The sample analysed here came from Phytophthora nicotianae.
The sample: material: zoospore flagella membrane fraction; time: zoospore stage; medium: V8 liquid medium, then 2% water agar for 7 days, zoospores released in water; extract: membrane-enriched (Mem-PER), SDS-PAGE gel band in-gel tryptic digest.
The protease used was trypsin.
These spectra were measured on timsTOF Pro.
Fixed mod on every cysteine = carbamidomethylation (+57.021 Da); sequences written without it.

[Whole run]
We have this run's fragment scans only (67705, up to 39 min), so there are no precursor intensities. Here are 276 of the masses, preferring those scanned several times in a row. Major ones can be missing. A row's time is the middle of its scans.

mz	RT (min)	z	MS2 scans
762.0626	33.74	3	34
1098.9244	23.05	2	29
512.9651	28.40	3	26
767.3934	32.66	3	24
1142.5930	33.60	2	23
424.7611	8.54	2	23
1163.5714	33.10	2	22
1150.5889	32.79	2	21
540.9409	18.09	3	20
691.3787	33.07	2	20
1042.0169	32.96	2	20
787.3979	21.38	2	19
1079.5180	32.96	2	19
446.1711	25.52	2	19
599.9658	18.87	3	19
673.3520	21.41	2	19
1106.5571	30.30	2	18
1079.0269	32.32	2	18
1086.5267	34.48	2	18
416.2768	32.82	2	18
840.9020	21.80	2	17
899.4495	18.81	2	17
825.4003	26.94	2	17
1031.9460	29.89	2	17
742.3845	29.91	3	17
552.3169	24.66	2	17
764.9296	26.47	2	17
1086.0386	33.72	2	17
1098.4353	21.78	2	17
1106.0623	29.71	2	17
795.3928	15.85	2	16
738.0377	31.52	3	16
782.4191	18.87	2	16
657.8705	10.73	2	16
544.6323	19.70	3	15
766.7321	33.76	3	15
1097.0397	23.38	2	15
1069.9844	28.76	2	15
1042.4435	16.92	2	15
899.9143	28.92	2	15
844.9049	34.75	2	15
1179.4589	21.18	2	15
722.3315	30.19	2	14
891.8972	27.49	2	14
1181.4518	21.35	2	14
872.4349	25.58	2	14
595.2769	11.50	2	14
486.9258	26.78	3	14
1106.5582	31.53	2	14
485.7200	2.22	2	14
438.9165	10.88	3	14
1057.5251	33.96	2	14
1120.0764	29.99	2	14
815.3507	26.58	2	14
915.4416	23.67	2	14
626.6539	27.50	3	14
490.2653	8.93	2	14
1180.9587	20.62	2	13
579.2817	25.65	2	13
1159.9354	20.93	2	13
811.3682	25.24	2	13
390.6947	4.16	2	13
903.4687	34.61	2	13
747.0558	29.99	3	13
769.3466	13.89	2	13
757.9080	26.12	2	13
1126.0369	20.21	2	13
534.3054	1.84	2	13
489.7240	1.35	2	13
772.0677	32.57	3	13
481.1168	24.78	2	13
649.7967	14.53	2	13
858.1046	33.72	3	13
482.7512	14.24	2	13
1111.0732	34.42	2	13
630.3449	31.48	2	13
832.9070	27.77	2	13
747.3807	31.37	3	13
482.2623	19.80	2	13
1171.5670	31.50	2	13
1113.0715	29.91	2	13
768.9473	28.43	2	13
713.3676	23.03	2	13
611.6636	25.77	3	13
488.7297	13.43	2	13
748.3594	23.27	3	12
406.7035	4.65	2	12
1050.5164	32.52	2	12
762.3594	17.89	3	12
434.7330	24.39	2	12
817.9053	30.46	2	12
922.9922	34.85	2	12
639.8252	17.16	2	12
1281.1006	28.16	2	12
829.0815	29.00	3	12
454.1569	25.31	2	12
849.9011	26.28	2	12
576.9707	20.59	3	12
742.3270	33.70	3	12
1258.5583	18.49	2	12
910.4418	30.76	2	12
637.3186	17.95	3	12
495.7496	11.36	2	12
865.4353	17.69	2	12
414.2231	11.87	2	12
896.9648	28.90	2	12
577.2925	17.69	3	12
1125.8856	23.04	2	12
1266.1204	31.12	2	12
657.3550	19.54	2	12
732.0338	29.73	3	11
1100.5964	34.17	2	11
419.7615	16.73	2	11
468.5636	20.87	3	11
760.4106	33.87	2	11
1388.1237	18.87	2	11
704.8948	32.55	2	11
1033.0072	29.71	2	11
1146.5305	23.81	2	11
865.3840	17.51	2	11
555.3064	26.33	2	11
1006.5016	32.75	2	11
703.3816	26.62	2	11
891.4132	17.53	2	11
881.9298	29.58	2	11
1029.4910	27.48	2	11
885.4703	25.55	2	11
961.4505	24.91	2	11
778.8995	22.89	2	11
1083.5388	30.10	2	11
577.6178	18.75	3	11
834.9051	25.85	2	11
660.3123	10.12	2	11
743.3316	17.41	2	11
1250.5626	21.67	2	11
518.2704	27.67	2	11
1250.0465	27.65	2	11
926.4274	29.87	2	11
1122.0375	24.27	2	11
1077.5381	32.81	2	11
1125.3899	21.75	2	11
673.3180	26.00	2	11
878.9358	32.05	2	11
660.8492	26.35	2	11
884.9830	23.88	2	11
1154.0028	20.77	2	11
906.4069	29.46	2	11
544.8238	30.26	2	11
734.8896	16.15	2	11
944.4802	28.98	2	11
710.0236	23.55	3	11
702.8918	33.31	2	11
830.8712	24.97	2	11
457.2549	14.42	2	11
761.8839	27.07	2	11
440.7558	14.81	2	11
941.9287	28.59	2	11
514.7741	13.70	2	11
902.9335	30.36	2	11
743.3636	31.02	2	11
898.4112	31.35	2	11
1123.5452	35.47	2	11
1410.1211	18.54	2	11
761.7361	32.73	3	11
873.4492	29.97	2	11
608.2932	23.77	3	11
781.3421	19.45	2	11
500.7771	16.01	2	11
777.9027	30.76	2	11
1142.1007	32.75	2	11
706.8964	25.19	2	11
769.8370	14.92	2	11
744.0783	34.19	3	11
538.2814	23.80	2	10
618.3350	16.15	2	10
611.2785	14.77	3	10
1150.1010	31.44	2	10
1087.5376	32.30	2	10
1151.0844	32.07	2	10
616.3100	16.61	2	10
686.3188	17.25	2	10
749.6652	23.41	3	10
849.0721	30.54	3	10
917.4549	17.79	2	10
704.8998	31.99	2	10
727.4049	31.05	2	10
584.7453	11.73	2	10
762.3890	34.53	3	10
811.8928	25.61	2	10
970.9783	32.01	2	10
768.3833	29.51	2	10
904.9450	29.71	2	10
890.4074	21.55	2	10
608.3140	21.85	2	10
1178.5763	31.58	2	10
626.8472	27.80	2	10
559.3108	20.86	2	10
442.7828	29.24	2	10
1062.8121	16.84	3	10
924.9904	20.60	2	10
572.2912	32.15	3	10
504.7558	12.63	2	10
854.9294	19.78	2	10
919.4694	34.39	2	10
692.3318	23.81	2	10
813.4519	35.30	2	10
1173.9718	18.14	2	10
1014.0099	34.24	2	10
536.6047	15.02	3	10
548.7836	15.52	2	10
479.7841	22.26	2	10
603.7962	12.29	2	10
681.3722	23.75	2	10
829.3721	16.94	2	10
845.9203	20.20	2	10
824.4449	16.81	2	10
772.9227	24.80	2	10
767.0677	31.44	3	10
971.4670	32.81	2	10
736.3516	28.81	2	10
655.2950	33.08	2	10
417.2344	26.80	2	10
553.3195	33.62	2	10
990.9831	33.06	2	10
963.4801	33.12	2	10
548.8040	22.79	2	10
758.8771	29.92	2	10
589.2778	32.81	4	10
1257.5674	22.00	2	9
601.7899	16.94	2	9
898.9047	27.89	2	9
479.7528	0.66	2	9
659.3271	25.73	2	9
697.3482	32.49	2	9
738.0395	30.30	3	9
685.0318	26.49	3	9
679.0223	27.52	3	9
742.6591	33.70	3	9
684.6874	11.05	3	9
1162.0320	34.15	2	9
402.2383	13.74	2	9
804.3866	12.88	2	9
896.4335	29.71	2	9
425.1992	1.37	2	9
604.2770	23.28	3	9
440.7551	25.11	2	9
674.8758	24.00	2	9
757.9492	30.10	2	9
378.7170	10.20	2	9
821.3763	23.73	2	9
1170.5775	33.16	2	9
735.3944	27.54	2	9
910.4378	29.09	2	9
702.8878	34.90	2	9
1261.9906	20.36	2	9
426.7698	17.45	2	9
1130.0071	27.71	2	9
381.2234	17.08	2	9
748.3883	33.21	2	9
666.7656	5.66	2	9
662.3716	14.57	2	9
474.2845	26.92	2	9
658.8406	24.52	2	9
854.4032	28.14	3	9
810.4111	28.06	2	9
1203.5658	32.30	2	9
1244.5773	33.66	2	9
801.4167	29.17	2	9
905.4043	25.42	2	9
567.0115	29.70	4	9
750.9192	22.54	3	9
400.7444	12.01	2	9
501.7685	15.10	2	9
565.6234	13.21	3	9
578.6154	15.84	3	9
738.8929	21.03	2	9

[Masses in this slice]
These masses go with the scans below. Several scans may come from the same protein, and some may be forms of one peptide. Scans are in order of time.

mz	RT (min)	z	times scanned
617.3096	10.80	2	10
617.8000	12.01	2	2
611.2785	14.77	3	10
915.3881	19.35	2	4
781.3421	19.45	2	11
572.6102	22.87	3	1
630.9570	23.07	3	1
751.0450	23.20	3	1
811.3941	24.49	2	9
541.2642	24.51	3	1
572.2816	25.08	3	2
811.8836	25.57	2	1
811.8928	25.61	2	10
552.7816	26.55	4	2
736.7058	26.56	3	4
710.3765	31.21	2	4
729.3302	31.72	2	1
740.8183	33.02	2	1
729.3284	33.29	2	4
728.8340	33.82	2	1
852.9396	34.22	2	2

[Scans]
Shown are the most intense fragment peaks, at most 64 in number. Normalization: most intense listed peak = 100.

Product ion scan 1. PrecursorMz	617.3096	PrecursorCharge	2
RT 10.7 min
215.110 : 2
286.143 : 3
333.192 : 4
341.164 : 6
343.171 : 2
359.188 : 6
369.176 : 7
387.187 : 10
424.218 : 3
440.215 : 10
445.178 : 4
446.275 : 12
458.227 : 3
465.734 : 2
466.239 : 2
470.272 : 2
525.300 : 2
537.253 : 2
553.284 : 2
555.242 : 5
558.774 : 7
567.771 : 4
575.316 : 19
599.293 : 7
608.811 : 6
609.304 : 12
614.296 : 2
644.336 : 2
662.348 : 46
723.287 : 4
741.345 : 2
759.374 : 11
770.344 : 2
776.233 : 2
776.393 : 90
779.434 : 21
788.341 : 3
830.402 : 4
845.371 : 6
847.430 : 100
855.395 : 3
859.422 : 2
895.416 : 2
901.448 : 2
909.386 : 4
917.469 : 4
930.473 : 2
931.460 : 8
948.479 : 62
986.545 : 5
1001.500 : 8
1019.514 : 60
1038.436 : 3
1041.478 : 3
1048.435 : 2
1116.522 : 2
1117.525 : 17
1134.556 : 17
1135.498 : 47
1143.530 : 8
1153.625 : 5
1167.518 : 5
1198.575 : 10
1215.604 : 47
Assigned peaks:
  333.192 y3 +ASR
  446.275 y4 +L
  575.316 y5 +E
  662.348 y6 +S
  776.393 y7 +N
  847.430 y8 +A
  424.218 y8++
  948.479 y9 +T
  1019.514 y10 +A
  1134.556 y11 +D
  567.771 y11++
  286.143 b3 +VDA
  387.187 b4 +T
  458.227 b5 +A
  788.341 b8 +NSE
  644.336 y6-H2O
  759.374 y7-NH3
  830.402 y8-NH3
  930.473 y9-H2O
  931.460 y9-NH3
  465.734 y9-H2O++
  1001.500 y10-H2O
  1116.522 y11-H2O
  1117.525 y11-NH3
  558.774 y11-H2O++
  369.176 b4-H2O
  440.215 b5-H2O
  555.242 b6-NH3
  770.344 b8-H2O
  1041.478 b11-H2O
  466.239 y9-H2O++ isotope
Proposed peptides:
1. VDATANSELASR [secure]
From: protein disulfide-isomerase (L916_06093, W2JAB3)

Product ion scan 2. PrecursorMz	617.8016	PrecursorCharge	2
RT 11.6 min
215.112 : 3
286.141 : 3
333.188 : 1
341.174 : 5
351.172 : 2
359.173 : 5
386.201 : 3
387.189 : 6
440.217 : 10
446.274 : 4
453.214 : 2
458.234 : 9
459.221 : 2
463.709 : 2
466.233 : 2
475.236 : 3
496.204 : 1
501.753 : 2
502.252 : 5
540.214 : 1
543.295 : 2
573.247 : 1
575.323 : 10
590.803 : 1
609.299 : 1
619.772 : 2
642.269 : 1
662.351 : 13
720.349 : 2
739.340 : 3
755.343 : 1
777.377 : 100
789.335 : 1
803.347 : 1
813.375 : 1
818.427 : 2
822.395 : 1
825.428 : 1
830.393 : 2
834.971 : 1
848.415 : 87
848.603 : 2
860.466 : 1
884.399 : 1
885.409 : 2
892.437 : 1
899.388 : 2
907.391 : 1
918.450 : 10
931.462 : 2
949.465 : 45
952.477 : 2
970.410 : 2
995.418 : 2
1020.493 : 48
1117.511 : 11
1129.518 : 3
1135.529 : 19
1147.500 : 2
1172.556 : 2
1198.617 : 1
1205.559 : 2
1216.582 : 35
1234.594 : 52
Against scan 1, the neutral mass is about 0.98 Da heavier. Shared peaks include that scan's b3, b4, y3, y4, y5 and y6. Moved by the same mass: scan 1's b8 to 789.335, y7 to 777.377, y8 to 848.415, y9 to 949.465, y10 to 1020.493.
Assigned peaks:
  333.188 y3 +ASR
  446.274 y4 +L
  575.323 y5 +E
  662.351 y6 +S
  777.377 y7 +N[+0.9840]
  848.415 y8 +A
  949.465 y9 +T
  475.236 y9++
  1020.493 y10 +A
  1135.529 y11 +D
  286.141 b3 +VDA
  387.189 b4 +T
  573.247 b6 +AN[+0.9840]
  789.335 b8 +SE
  931.462 y9-H2O
  466.233 y9-H2O++
  501.753 y10-H2O++
  1117.511 y11-H2O
  440.217 b5-H2O
  642.269 b7-H2O
  884.399 b9-H2O
  1234.594 precursor
Proposed peptides:
1. VDATAN[+0.9840]SELASR [secure]
From: protein disulfide-isomerase (L916_06093, W2JAB3)

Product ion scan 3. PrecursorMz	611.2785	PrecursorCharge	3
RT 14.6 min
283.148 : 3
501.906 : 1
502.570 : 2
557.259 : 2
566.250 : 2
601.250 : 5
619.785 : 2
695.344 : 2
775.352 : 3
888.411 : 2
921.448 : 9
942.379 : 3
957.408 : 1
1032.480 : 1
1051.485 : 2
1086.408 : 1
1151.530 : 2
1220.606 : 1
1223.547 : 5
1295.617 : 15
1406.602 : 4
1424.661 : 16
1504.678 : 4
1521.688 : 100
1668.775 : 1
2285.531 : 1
Assigned peaks:
  695.344 y6
  921.448 y8 +PE
  1151.530 y10 +TE
  619.785 y11++ +S
  1521.688 y14 +PEG
  1668.775 y15 +F
  1032.480 y9-H2O
  1406.602 y13-H2O
  1504.678 y14-NH3
  283.148 a2
  601.250 internal PEGSTE
Proposed peptides:
1. YFPEGSTEPEDYKGGR [probable]
From: protein disulfide-isomerase (L916_06093, W2JAB3)

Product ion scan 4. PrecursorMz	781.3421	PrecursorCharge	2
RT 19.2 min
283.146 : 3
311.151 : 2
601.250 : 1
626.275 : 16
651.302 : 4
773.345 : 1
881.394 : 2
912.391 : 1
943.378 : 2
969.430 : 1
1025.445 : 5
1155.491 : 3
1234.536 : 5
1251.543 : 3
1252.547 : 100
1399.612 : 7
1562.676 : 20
Compared with scan 3, the neutral mass is about 270.14 Da lighter. Shifted by that mass: that scan's y8 to 651.302 (y5 here), y10 to 881.394 (y7 here), y14 to 1251.543 (y11 here).
Assigned peaks:
  651.302 y5
  881.394 y7 +TE
  1025.445 y9 +GS
  1251.543 y11 +PE
  626.275 y11++
  283.146 a2
Proposed peptides:
1. YFPEGSTEPEDYK [probable]
From: protein disulfide-isomerase (L916_06093, W2JAB3)

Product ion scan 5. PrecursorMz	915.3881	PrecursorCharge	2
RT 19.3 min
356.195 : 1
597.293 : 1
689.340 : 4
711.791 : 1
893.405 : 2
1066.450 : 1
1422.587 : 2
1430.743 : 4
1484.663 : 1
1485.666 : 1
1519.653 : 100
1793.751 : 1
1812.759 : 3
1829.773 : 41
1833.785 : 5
Assigned peaks:
  1066.450 y9
  1422.587 y13
  711.791 y13++
  1519.653 y14 +P
  1829.773 precursor
Proposed peptides:
1. YFPPGSDEPEDYSNGR [uncertain]
From: protein disulfide-isomerase (L916_06093, W2JAB3), if the peptide is right

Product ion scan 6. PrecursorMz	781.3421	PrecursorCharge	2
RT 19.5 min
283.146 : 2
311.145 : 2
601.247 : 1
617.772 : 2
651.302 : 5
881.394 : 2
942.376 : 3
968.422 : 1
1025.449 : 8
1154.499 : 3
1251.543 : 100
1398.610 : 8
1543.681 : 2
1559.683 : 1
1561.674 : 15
Same precursor as scan 4 and at about the same time. The peaks in common include that scan's y5, y7, y9 and y11.
Assigned peaks:
  651.302 y5
  881.394 y7 +TE
  968.422 y8 +S
  1025.449 y9 +G
  1154.499 y10 +E
  1251.543 y11 +P
  1398.610 y12 +F
  311.145 b2 +YF
  617.772 y11-NH3++
  283.146 a2
  1561.674 precursor
  601.247 internal PEGSTE
Proposed peptides:
1. YFPEGSTEPEDYK [secure]
From: protein disulfide-isomerase (L916_06093, W2JAB3)

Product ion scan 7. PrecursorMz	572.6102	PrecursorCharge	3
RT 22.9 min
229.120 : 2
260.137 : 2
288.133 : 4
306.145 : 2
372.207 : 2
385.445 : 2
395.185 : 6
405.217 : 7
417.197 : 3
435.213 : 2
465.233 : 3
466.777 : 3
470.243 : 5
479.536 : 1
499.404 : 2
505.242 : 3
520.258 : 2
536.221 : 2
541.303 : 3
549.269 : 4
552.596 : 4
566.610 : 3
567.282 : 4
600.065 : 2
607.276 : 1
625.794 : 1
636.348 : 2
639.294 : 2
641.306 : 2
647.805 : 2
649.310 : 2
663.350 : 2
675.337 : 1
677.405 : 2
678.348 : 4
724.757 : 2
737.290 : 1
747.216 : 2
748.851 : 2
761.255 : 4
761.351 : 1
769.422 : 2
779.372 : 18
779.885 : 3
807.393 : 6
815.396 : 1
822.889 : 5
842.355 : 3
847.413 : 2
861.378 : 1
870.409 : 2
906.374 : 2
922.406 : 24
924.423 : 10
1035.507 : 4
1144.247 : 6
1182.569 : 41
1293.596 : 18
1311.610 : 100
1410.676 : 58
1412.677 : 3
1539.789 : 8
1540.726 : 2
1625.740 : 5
Assigned peaks:
  470.243 y4
  678.348 y6 +HA
  807.393 y7 +E
  922.406 y8 +N[+0.9840]
  1035.507 y9 +I
  1182.569 y10 +F
  1311.610 y11 +E
  1410.676 y12 +V
  779.372 y13++ +F
  822.889 y14++ +S
  306.145 b3 +ASF
  405.217 b4 +V
  395.185 y7-H2O++
  1293.596 y11-H2O
  647.805 y11-NH3++
  1540.726 y13-NH3
  288.133 b3-H2O
  566.610 precursor-H2O+++
  229.120 internal VE
Proposed peptides:
1. ASFVEFIN[+0.9840]EHAGTHR [secure]
From: protein disulfide-isomerase (L916_06093, W2JAB3)

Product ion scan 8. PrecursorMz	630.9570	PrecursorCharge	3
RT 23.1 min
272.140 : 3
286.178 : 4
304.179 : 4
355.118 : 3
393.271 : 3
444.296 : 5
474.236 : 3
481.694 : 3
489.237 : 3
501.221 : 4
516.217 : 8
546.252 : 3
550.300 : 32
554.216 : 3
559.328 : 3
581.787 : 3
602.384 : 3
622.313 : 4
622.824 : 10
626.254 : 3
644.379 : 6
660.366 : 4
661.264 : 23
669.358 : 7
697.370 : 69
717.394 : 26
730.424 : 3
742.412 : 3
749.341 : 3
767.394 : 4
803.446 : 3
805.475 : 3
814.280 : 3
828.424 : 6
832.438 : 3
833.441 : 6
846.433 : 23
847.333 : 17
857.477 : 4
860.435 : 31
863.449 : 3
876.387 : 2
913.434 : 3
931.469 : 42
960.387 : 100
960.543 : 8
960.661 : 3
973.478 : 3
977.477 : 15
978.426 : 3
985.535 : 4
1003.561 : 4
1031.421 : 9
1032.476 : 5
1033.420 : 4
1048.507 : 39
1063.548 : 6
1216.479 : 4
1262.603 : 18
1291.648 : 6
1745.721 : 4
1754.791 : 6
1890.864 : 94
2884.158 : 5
Assigned peaks:
  501.221 y4
  661.264 y5 +C
  847.333 y6 +W
  960.387 y7 +P[+15.9949]
  1031.421 y8 +A
  516.217 y8++
  550.300 b5
  697.370 b6 +F
  860.435 b7 +Y
  931.469 b8 +A
  304.179 b3-H2O
  832.438 a7
  355.118 internal CGH
  814.280 internal P[+15.9949]WCGHC
Proposed peptides:
1. HAIVEFYAP[+15.9949]WCGHCK [favoured]
2. HAIVEFYAPW[+15.9949]CGHCK [outside chance]
Same sequence; the site is what is uncertain.
From: protein disulfide-isomerase (L916_06093, W2JAB3)

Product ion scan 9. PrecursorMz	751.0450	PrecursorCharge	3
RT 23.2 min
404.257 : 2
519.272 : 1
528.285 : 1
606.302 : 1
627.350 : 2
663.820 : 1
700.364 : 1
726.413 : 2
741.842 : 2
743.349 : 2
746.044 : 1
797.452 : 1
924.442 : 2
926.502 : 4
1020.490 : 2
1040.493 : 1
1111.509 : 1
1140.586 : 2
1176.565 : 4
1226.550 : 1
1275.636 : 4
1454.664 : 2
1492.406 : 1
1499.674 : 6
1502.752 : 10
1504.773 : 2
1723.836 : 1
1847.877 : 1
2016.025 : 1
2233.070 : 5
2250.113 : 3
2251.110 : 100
Assigned peaks:
  404.257 y4
  519.272 y5 +D
  1040.493 y9
  1111.509 y10 +A
  1226.550 y11 +D
  1454.664 y13 +EV
  1723.836 y16 +VVA
  528.285 b5
  627.350 b6 +V
  726.413 b7 +V
  797.452 b8 +A
  926.502 b9 +E
  1140.586 b11 +VD
  663.820 b13++ +AD
  1847.877 b17
  924.442 b17++
  2251.110 precursor
Proposed peptides:
1. KADNVVVAEVDADN[+0.9840]YKDLGSK [probable]
From: protein disulfide-isomerase (L916_06093, W2JAB3)

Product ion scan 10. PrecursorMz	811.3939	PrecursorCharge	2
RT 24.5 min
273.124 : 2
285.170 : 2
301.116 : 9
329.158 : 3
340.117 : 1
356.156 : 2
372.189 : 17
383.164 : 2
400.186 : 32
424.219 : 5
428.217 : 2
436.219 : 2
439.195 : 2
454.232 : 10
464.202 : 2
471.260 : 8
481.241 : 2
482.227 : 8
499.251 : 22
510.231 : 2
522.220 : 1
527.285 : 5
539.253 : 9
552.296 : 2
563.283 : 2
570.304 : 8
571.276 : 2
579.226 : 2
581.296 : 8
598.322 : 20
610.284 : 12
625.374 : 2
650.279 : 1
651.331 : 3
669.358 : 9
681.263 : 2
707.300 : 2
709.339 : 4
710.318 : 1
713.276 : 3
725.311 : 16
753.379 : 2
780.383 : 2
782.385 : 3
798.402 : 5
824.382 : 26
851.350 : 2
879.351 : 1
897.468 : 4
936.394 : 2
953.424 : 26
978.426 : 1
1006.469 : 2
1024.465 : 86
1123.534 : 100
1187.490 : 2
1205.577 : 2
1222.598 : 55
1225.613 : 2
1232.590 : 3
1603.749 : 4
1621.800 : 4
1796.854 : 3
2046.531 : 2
Assigned peaks:
  424.219 y3 +NYK
  539.253 y4 +D
  610.284 y5 +A
  725.311 y6 +D
  824.382 y7 +V
  953.424 y8 +E
  1024.465 y9 +A
  1123.534 y10 +V
  1222.598 y11 +V
  301.116 b3 +ADN
  400.186 b4 +V
  499.251 b5 +V
  598.322 b6 +V
  669.358 b7 +A
  798.402 b8 +E
  897.468 b9 +V
  522.220 y4-NH3
  707.300 y6-H2O
  936.394 y8-NH3
  1205.577 y11-NH3
  481.241 b5-H2O
  482.227 b5-NH3
  581.296 b6-NH3
  780.383 b8-H2O
  273.124 a3
  372.189 a4
  471.260 a5
  428.217 internal DNVV
Proposed peptides:
1. ADNVVVAEVDADNYK [secure]
From: protein disulfide-isomerase (L916_06093, W2JAB3)

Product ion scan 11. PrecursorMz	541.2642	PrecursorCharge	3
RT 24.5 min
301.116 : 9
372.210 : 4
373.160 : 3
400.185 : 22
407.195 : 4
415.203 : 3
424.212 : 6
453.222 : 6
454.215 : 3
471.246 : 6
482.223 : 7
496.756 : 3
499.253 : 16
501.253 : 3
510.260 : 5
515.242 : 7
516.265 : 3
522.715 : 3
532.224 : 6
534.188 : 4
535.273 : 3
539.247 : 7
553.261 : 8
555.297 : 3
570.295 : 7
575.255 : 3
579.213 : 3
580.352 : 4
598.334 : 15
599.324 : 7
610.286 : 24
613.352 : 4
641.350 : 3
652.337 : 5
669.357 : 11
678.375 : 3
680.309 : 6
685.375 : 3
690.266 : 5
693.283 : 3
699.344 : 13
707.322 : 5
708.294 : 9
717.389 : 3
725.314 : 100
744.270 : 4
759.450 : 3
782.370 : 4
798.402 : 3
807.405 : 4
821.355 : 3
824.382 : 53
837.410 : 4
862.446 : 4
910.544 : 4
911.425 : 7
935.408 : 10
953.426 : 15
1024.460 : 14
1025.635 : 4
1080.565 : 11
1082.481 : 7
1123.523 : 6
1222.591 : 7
The same neutral mass as scan 10, at another charge and at about the same time. Shared peaks include scan 10's y4, y5, y6, y7, y8, y9, y10 and y11.
Assigned peaks:
  539.247 y4
  610.286 y5 +A
  725.314 y6 +D
  824.382 y7 +V
  953.426 y8 +E
  1024.460 y9 +A
  1123.523 y10 +V
  1222.591 y11 +V
  301.116 b3 +ADN
  400.185 b4 +V
  499.253 b5 +V
  669.357 b7 +VA
  798.402 b8 +E
  407.195 y3-NH3
  708.294 y6-NH3
  935.408 y8-H2O
  553.261 y10-H2O++
  482.223 b5-NH3
  652.337 b7-NH3
Proposed peptides:
1. ADNVVVAEVDADNYK [secure]
From: protein disulfide-isomerase (L916_06093, W2JAB3)

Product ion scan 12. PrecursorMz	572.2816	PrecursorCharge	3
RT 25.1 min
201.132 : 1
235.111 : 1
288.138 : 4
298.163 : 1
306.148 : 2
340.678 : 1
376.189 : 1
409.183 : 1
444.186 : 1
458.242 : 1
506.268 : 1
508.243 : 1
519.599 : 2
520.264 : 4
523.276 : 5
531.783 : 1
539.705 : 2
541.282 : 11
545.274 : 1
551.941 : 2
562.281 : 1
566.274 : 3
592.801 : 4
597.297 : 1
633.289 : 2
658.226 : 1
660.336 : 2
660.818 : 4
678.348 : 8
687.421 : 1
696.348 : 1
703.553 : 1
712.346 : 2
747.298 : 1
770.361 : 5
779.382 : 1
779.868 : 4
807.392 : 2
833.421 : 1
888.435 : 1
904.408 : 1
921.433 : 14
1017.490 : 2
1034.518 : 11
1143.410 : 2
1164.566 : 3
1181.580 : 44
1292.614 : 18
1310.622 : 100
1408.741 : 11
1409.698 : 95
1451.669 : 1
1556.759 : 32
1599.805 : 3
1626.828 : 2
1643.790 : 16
Against scan 7, the neutral mass is about 0.99 Da lighter. The peaks in common include that scan's b3, y6 and y7. Shifted by that mass: that scan's y8 to 921.433, y9 to 1034.518, y10 to 1181.580, y11 to 1310.622, y12 to 1409.698.
Assigned peaks:
  541.282 y5
  678.348 y6 +H
  807.392 y7 +E
  921.433 y8 +N
  1034.518 y9 +I
  1181.580 y10 +F
  1310.622 y11 +E
  1409.698 y12 +V
  1556.759 y13 +F
  1643.790 y14 +S
  306.148 b3 +ASF
  523.276 y5-H2O
  660.336 y6-H2O
  904.408 y8-NH3
  1017.490 y9-NH3
  1164.566 y10-NH3
  1292.614 y11-H2O
  696.348 y12-H2O++
  770.361 y13-NH3++
  288.138 b3-H2O
  566.274 precursor-H2O+++
  235.111 internal SF
  376.189 internal FVE
Proposed peptides:
1. ASFVEFINEHAGTHR [secure]
From: protein disulfide-isomerase (L916_06093, W2JAB3)

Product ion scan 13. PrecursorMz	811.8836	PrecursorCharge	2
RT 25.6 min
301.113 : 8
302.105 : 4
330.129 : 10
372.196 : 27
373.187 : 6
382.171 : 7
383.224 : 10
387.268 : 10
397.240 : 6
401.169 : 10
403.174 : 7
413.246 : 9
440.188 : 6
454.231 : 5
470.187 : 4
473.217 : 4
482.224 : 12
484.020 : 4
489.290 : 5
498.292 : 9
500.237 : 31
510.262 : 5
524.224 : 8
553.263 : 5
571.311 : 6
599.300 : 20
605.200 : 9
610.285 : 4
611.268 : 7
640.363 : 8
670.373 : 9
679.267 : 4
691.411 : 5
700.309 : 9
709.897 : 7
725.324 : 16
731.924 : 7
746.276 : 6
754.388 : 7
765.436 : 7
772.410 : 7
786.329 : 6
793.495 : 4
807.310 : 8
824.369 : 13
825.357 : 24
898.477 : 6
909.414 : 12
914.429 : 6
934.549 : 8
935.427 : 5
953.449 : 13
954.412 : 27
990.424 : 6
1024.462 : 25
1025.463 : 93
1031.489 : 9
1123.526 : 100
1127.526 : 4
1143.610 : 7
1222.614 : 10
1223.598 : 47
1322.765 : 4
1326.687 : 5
Compared with scan 10, the neutral mass is about 0.98 Da heavier. Recurring here: that scan's y5, y6, y7, y9, y10 and y11. Shifted by that mass: that scan's b4 to 401.169, b5 to 500.237, b6 to 599.300.
Assigned peaks:
  610.285 y5
  725.324 y6 +D
  824.369 y7 +V
  1024.462 y9 +AE
  1123.526 y10 +V
  1222.614 y11 +V
  401.169 b4
  500.237 b5 +V
  599.300 b6 +V
  935.427 y8-H2O
  553.263 y10-H2O++
  482.224 b5-H2O
  571.311 a6
  301.113 internal ADN
  330.129 internal DN[+0.9840]V
Proposed peptides:
1. ADN[+0.9840]VVVAEVDADNYK [probable]
From: protein disulfide-isomerase (L916_06093, W2JAB3)

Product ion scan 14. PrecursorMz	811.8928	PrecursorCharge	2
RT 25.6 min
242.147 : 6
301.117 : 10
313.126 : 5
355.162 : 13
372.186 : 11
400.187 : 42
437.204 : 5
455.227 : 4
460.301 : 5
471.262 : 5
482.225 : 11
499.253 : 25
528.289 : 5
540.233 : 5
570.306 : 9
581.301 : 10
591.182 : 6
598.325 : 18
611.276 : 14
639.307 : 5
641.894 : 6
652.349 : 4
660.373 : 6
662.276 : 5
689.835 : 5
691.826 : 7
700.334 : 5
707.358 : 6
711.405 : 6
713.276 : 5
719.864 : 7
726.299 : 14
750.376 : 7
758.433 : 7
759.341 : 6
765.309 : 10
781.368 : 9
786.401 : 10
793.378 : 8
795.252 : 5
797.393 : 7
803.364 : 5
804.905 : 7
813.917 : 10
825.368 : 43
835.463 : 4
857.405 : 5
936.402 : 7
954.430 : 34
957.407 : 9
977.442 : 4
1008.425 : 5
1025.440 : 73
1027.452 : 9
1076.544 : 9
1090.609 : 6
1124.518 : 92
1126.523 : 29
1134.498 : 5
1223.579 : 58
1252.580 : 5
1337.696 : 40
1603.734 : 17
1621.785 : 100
Compared with scan 10, this peptide measures about 1.00 Da heavier. Recurring here: scan 10's b3, b4, b5 and b6. Moved by the same mass: that scan's y5 to 611.276, y6 to 726.299, y7 to 825.368, y9 to 1025.440, y10 to 1124.518.
Assigned peaks:
  540.233 y4
  611.276 y5 +A
  726.299 y6 +D
  825.368 y7 +V
  1025.440 y9 +AE
  1124.518 y10 +V
  1223.579 y11 +V
  301.117 b3 +ADN
  400.187 b4 +V
  499.253 b5 +V
  598.325 b6 +V
  936.402 y8-H2O
  1008.425 y9-NH3
  482.225 b5-NH3
  581.301 b6-NH3
  781.368 b8-NH3
  471.262 a5
  803.364 precursor-NH3++
Proposed peptides:
1. ADNVVVAEVDADN[+0.9840]YK [probable]
From: protein disulfide-isomerase (L916_06093, W2JAB3)

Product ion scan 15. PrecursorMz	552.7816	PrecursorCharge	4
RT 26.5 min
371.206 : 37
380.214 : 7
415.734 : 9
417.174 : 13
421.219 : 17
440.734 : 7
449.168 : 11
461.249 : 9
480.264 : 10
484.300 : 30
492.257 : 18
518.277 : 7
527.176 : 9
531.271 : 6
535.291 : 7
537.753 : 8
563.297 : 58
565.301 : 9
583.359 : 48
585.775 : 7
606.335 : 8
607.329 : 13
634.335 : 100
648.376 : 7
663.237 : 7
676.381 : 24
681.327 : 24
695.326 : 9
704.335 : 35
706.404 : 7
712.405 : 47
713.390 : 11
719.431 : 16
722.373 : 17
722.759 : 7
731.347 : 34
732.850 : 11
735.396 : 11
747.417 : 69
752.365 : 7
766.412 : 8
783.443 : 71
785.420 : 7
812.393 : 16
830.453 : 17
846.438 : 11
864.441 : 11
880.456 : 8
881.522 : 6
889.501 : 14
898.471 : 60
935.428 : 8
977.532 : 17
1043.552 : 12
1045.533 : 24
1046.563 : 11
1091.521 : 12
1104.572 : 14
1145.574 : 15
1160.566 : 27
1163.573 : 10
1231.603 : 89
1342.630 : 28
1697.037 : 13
Assigned peaks:
  371.206 y3 +HSK
  484.300 y4 +I
  583.359 y5 +V
  712.405 y6 +E
  783.443 y7 +A
  898.471 y8 +D
  1045.533 y9 +F
  1160.566 y10 +D
  1231.603 y11 +A
  731.347 y13++ +TE
  492.257 b5
  563.297 b6 +A
  634.335 b7 +A
  747.417 b8 +L
  1163.573 b12
  766.412 y7-NH3
  880.456 y8-H2O
  440.734 y8-H2O++
  1342.630 y12-H2O
  830.453 b9-H2O
  415.734 b9-H2O++
  1145.574 b12-H2O
  704.335 b14-H2O++
  606.335 a7
  421.219 internal PSHV
  449.168 internal ADFD
Proposed peptides:
1. APSHVAALTEADFDAEVIHSK [secure]
From: protein disulfide-isomerase (L916_06093, W2JAB3)

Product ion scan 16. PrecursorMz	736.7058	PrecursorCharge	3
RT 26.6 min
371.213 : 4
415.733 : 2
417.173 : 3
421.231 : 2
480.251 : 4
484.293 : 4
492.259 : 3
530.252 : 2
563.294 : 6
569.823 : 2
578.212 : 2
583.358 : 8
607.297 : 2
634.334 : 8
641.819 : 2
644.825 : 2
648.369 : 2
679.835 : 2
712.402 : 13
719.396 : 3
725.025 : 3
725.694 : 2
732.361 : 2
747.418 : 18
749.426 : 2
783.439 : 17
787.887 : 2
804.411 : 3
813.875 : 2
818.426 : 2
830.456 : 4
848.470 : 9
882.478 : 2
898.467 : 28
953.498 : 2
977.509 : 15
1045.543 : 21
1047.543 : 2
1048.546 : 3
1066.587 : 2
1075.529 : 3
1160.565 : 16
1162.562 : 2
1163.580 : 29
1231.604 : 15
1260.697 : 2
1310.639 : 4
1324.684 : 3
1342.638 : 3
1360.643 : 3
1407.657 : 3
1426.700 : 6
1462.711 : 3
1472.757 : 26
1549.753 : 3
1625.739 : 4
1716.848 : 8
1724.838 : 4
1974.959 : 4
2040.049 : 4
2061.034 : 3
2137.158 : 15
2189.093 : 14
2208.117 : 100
The same neutral mass as scan 15, in a different charge state and at about the same time. Recurring here: that scan's y4, y5, y6, y7, y8, y9, y10 and y11.
Assigned peaks:
  484.293 y4
  583.358 y5 +V
  712.402 y6 +E
  783.439 y7 +A
  898.467 y8 +D
  1045.543 y9 +F
  1160.565 y10 +D
  1231.604 y11 +A
  1360.643 y12 +E
  787.887 y14++ +LT
  1716.848 y16 +AA
  492.259 b5
  563.294 b6 +A
  634.334 b7 +A
  747.418 b8 +L
  848.470 b9 +T
  977.509 b10 +E
  1048.546 b11 +A
  1163.580 b12 +D
  1310.639 b13 +F
  1625.739 b16 +DAE
  1724.838 b17 +V
  1974.959 b19 +IH
  607.297 y11-H2O++
  1342.638 y12-H2O
  830.456 b9-H2O
  415.733 b9-H2O++
  480.251 b10-H2O++
  1407.657 b14-H2O
Proposed peptides:
1. APSHVAALTEADFDAEVIHSK [secure]
From: protein disulfide-isomerase (L916_06093, W2JAB3)

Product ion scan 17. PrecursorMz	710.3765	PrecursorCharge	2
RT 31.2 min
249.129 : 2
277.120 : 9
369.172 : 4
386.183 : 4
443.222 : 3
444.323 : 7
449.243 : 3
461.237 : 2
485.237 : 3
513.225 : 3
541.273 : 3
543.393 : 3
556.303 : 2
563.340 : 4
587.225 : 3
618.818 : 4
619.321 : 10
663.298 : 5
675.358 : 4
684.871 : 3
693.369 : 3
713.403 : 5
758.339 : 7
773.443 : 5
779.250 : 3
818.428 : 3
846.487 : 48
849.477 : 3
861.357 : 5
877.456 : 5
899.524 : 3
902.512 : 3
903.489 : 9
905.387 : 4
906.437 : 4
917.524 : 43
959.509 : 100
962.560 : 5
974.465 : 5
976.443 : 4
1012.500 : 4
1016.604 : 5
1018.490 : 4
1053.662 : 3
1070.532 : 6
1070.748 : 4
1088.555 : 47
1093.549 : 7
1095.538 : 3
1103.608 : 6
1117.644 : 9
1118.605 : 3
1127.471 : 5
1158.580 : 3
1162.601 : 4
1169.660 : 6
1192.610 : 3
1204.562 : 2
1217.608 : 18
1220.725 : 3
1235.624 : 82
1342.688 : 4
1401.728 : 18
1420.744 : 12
Assigned peaks:
  444.323 y4
  543.393 y5 +V
  773.443 y7 +DD
  959.509 y9 +GE
  1088.555 y10 +E
  1235.624 y11 +F
  461.237 b4
  976.443 b9
  1070.532 y10-H2O
  1217.608 y11-H2O
  443.222 b4-H2O
  277.120 internal FE
Proposed peptides:
1. AIFEGEDDVLIAK [secure]
From: protein disulfide-isomerase (L916_06093, W2JAB3)

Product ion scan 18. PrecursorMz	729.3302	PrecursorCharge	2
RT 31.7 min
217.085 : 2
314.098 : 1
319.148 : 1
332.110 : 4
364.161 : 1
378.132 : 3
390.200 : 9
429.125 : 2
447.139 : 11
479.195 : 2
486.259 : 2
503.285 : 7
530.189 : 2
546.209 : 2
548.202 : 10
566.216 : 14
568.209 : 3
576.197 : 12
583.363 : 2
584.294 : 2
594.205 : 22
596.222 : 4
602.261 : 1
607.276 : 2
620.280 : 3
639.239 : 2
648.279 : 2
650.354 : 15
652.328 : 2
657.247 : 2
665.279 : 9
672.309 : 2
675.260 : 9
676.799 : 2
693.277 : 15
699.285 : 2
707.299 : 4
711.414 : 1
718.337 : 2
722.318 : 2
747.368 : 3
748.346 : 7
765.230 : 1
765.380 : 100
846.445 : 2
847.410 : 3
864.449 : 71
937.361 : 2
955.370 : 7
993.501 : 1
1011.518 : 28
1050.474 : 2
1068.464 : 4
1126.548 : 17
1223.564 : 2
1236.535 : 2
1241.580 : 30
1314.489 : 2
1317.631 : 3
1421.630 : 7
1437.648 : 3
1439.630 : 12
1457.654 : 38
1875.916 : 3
Assigned peaks:
  390.200 y3 +NEK
  503.285 y4 +L
  650.354 y5 +F
  765.380 y6 +N[+0.9840]
  864.449 y7 +V
  1011.518 y8 +F
  1126.548 y9 +D
  1241.580 y10 +D
  217.085 b2 +SE
  332.110 b3 +D
  447.139 b4 +D
  594.205 b5 +F
  693.277 b6 +V
  955.370 b8 +N[+0.9840]F
  1068.464 b9 +L
  486.259 y4-NH3
  747.368 y6-H2O
  748.346 y6-NH3
  846.445 y7-H2O
  993.501 y8-H2O
  1223.564 y10-H2O
  676.799 y11-H2O++
  314.098 b3-H2O
  429.125 b4-H2O
  576.197 b5-H2O
  675.260 b6-H2O
  937.361 b8-H2O
  566.216 a5
  665.279 a6
  1457.654 precursor
  378.132 internal DDF
Proposed peptides:
1. SEDDFVN[+0.9840]FLNEK [secure]
From: protein disulfide-isomerase (L916_06093, W2JAB3)

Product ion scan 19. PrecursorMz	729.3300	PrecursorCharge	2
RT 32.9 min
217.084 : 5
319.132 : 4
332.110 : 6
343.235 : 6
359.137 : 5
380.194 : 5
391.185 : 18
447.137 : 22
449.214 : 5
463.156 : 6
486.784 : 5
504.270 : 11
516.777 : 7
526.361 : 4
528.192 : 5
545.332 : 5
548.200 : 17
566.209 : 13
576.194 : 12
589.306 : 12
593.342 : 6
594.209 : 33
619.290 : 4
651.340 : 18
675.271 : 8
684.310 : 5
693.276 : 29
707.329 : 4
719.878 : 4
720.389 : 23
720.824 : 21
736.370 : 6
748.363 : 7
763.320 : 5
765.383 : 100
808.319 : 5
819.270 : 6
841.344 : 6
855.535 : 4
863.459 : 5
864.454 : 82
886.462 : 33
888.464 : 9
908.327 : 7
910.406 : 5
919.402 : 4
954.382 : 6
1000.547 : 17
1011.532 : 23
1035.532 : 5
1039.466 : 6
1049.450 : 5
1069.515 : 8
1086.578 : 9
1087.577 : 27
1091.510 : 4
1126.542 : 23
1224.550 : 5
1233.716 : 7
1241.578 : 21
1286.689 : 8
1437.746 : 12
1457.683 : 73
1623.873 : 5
The same precursor as scan 18. A modification may sit on another residue here, which would move the fragments between the two sites. Shared peaks include that scan's b4, b5, b6, y6, y7, y8, y9 and y10.
Assigned peaks:
  391.185 y3 +N[+0.9840]EK
  504.270 y4 +L
  651.340 y5 +F
  765.383 y6 +N
  864.454 y7 +V
  1011.532 y8 +F
  1126.542 y9 +D
  1241.578 y10 +D
  217.084 b2 +SE
  332.110 b3 +D
  447.137 b4 +D
  594.209 b5 +F
  693.276 b6 +V
  954.382 b8 +NF
  748.363 y6-NH3
  1224.550 y10-NH3
  576.194 b5-H2O
  675.271 b6-H2O
  566.209 a5
  720.824 precursor-NH3++
Proposed peptides:
1. SEDDFVNFLN[+0.9840]EK [probable]
From: protein disulfide-isomerase (L916_06093, W2JAB3)

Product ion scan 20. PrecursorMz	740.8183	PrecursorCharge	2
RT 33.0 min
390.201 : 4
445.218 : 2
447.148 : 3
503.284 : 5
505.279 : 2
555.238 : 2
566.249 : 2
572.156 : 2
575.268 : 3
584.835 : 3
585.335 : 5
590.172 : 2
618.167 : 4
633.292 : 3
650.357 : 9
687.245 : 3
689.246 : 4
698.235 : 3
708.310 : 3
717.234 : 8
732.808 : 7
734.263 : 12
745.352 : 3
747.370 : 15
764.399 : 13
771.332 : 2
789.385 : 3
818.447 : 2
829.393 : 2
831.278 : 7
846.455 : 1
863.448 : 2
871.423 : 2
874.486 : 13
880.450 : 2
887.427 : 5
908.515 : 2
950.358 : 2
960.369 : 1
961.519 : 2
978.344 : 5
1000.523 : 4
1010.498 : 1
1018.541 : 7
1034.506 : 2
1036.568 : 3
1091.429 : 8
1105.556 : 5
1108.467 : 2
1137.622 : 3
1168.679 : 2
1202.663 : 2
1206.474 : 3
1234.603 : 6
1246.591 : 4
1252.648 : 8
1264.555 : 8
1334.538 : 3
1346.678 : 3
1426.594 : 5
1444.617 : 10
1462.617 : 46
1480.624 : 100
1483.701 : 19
Assigned peaks: nothing assigned
Proposed peptides: unknown

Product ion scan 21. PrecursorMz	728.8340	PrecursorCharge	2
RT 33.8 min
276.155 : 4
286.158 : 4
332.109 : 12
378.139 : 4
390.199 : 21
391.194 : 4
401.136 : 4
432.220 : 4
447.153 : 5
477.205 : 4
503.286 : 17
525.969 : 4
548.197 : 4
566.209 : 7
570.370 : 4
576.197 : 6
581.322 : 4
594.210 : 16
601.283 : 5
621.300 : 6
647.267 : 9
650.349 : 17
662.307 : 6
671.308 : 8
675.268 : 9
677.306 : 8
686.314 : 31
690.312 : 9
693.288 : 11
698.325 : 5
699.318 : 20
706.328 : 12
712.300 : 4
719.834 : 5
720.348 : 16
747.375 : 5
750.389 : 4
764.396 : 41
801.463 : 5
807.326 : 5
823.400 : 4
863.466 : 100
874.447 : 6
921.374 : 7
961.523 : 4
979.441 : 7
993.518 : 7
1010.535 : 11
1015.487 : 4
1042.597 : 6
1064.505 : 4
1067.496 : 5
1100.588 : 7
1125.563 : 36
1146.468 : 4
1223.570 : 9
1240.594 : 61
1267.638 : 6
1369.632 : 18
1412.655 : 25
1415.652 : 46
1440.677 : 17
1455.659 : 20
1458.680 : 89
Against scan 19, the neutral mass is about 0.99 Da lighter. Recurring here: that scan's b3 and b5. Shifted by that mass: that scan's y3 to 390.199, y4 to 503.286, y5 to 650.349, y6 to 764.396, y7 to 863.466.
Assigned peaks:
  276.155 y2 +EK
  390.199 y3 +N
  503.286 y4 +L
  650.349 y5 +F
  764.396 y6 +N
  863.466 y7 +V
  1010.535 y8 +F
  1125.563 y9 +D
  1240.594 y10 +D
  1369.632 y11 +E
  332.109 b3 +SED
  594.210 b5 +DF
  807.326 b7 +VN
  747.375 y6-NH3
  993.518 y8-NH3
  1223.570 y10-NH3
  576.197 b5-H2O
  675.268 b6-H2O
  566.209 a5
  719.834 precursor-H2O++
Proposed peptides:
1. SEDDFVNFLNEK [secure]
From: protein disulfide-isomerase (L916_06093, W2JAB3)

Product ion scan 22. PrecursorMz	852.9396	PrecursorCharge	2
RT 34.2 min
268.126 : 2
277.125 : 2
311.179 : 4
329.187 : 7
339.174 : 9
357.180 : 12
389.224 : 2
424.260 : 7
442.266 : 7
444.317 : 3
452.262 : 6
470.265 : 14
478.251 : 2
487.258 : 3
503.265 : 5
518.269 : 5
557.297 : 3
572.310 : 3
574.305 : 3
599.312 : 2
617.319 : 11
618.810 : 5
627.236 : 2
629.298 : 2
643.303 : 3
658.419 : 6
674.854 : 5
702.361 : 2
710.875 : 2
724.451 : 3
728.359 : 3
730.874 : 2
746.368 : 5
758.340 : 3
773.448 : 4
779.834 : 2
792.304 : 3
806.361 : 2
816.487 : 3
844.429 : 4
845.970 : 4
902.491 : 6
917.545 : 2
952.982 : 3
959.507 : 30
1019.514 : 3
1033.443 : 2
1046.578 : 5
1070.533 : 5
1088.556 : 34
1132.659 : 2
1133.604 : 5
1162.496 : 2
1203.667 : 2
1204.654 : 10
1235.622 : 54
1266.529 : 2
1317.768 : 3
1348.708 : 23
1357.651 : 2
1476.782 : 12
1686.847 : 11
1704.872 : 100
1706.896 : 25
Relative to scan 17, the neutral mass is about 285.13 Da heavier. Recurring here: scan 17's y4, y7, y9, y10 and y11. Shifted by that mass: scan 17's b4 to 746.368 (b7 here).
Assigned peaks:
  444.317 y4
  658.419 y6 +DV
  773.448 y7 +D
  902.491 y8 +E
  959.507 y9 +G
  1088.556 y10 +E
  1235.622 y11 +F
  1348.708 y12 +I
  674.854 y12++
  1476.782 y14 +GA
  357.180 b4
  470.265 b5 +I
  746.368 b7 +FE
  1162.496 b11
  1070.533 y10-H2O
  268.126 b3-H2O
  339.174 b4-H2O
  599.312 b6-H2O
  728.359 b7-H2O
  442.266 a5
  844.429 precursor-NH3++
  1704.872 precursor
  389.224 internal GAIF
Proposed peptides:
1. EVGAIFEGEDDVLIAK [secure]
From: protein disulfide-isomerase (L916_06093, W2JAB3)

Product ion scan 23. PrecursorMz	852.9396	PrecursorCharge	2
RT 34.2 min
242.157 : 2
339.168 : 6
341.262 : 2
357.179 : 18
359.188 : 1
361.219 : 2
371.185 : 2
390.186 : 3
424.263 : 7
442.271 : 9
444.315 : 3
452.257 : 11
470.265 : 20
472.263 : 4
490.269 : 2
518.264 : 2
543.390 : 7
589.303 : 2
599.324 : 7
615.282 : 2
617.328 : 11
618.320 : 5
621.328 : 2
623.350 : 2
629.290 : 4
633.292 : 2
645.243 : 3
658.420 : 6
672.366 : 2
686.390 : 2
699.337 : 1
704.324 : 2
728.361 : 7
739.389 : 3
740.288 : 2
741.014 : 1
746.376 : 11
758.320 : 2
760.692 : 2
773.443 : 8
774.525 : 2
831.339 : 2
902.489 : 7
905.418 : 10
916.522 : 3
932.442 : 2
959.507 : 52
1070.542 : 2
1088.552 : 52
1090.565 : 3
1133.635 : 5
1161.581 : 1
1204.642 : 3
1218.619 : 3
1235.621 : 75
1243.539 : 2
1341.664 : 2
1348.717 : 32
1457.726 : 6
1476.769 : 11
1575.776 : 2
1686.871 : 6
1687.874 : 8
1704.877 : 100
Same precursor as scan 22 and at about the same time. Shared peaks include that scan's y6, y7, y8, y9, y10, y11, y12 and y14.
Assigned peaks:
  444.315 y4
  543.390 y5 +V
  658.420 y6 +D
  773.443 y7 +D
  902.489 y8 +E
  959.507 y9 +G
  1088.552 y10 +E
  1235.621 y11 +F
  618.320 y11++
  1348.717 y12 +I
  1476.769 y14 +GA
  357.179 b4
  470.265 b5 +I
  617.328 b6 +F
  746.376 b7 +E
  932.442 b9 +GE
  1070.542 y10-H2O
  339.168 b4-H2O
  452.257 b5-H2O
  599.324 b6-H2O
  728.361 b7-H2O
  1243.539 b12-H2O
  442.271 a5
  1704.877 precursor
Proposed peptides:
1. EVGAIFEGEDDVLIAK [secure]
From: protein disulfide-isomerase (L916_06093, W2JAB3)

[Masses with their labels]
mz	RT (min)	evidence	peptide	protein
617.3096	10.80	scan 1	VDATANSELASR	protein disulfide-isomerase (W2JAB3)
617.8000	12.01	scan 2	VDATAN[+0.9840]SELASR	protein disulfide-isomerase (W2JAB3)
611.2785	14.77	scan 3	YFPEGSTEPEDYKGGR	protein disulfide-isomerase (W2JAB3)
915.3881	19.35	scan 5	YFPPGSDEPEDYSNGR (uncertain)	protein disulfide-isomerase (W2JAB3), if the peptide is right
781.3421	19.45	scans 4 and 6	YFPEGSTEPEDYK	protein disulfide-isomerase (W2JAB3)
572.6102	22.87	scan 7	ASFVEFIN[+0.9840]EHAGTHR	protein disulfide-isomerase (W2JAB3)
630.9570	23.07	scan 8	HAIVEFYAP[+15.9949]WCGHCK (site uncertain)	protein disulfide-isomerase (W2JAB3)
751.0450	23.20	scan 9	KADNVVVAEVDADN[+0.9840]YKDLGSK	protein disulfide-isomerase (W2JAB3)
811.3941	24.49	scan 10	ADNVVVAEVDADNYK	protein disulfide-isomerase (W2JAB3)
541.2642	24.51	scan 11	ADNVVVAEVDADNYK	protein disulfide-isomerase (W2JAB3)
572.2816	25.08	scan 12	ASFVEFINEHAGTHR	protein disulfide-isomerase (W2JAB3)
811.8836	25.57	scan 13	ADN[+0.9840]VVVAEVDADNYK	protein disulfide-isomerase (W2JAB3)
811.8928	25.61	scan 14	ADNVVVAEVDADN[+0.9840]YK	protein disulfide-isomerase (W2JAB3)
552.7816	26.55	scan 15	APSHVAALTEADFDAEVIHSK	protein disulfide-isomerase (W2JAB3)
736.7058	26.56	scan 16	APSHVAALTEADFDAEVIHSK	protein disulfide-isomerase (W2JAB3)
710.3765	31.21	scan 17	AIFEGEDDVLIAK	protein disulfide-isomerase (W2JAB3)
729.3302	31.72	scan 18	SEDDFVN[+0.9840]FLNEK	protein disulfide-isomerase (W2JAB3)
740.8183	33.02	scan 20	unlabelled	-
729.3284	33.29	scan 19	SEDDFVNFLN[+0.9840]EK	protein disulfide-isomerase (W2JAB3)
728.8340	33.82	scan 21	SEDDFVNFLNEK	protein disulfide-isomerase (W2JAB3)
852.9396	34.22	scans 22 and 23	EVGAIFEGEDDVLIAK	protein disulfide-isomerase (W2JAB3)

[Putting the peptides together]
- Scans 1, 2, 3, 4, 6, 7, 8, 9, 10, 11, 12, 13, 14, 15, 16, 17, 18, 19, 21, 22 and 23: 11 peptides of protein disulfide-isomerase (L916_06093, W2JAB3). These scans cover residues 69-89, 100-127, 137-157, 159-173, 181-208 and 237-251 of its 362 residues. Scan 5 may belong here too.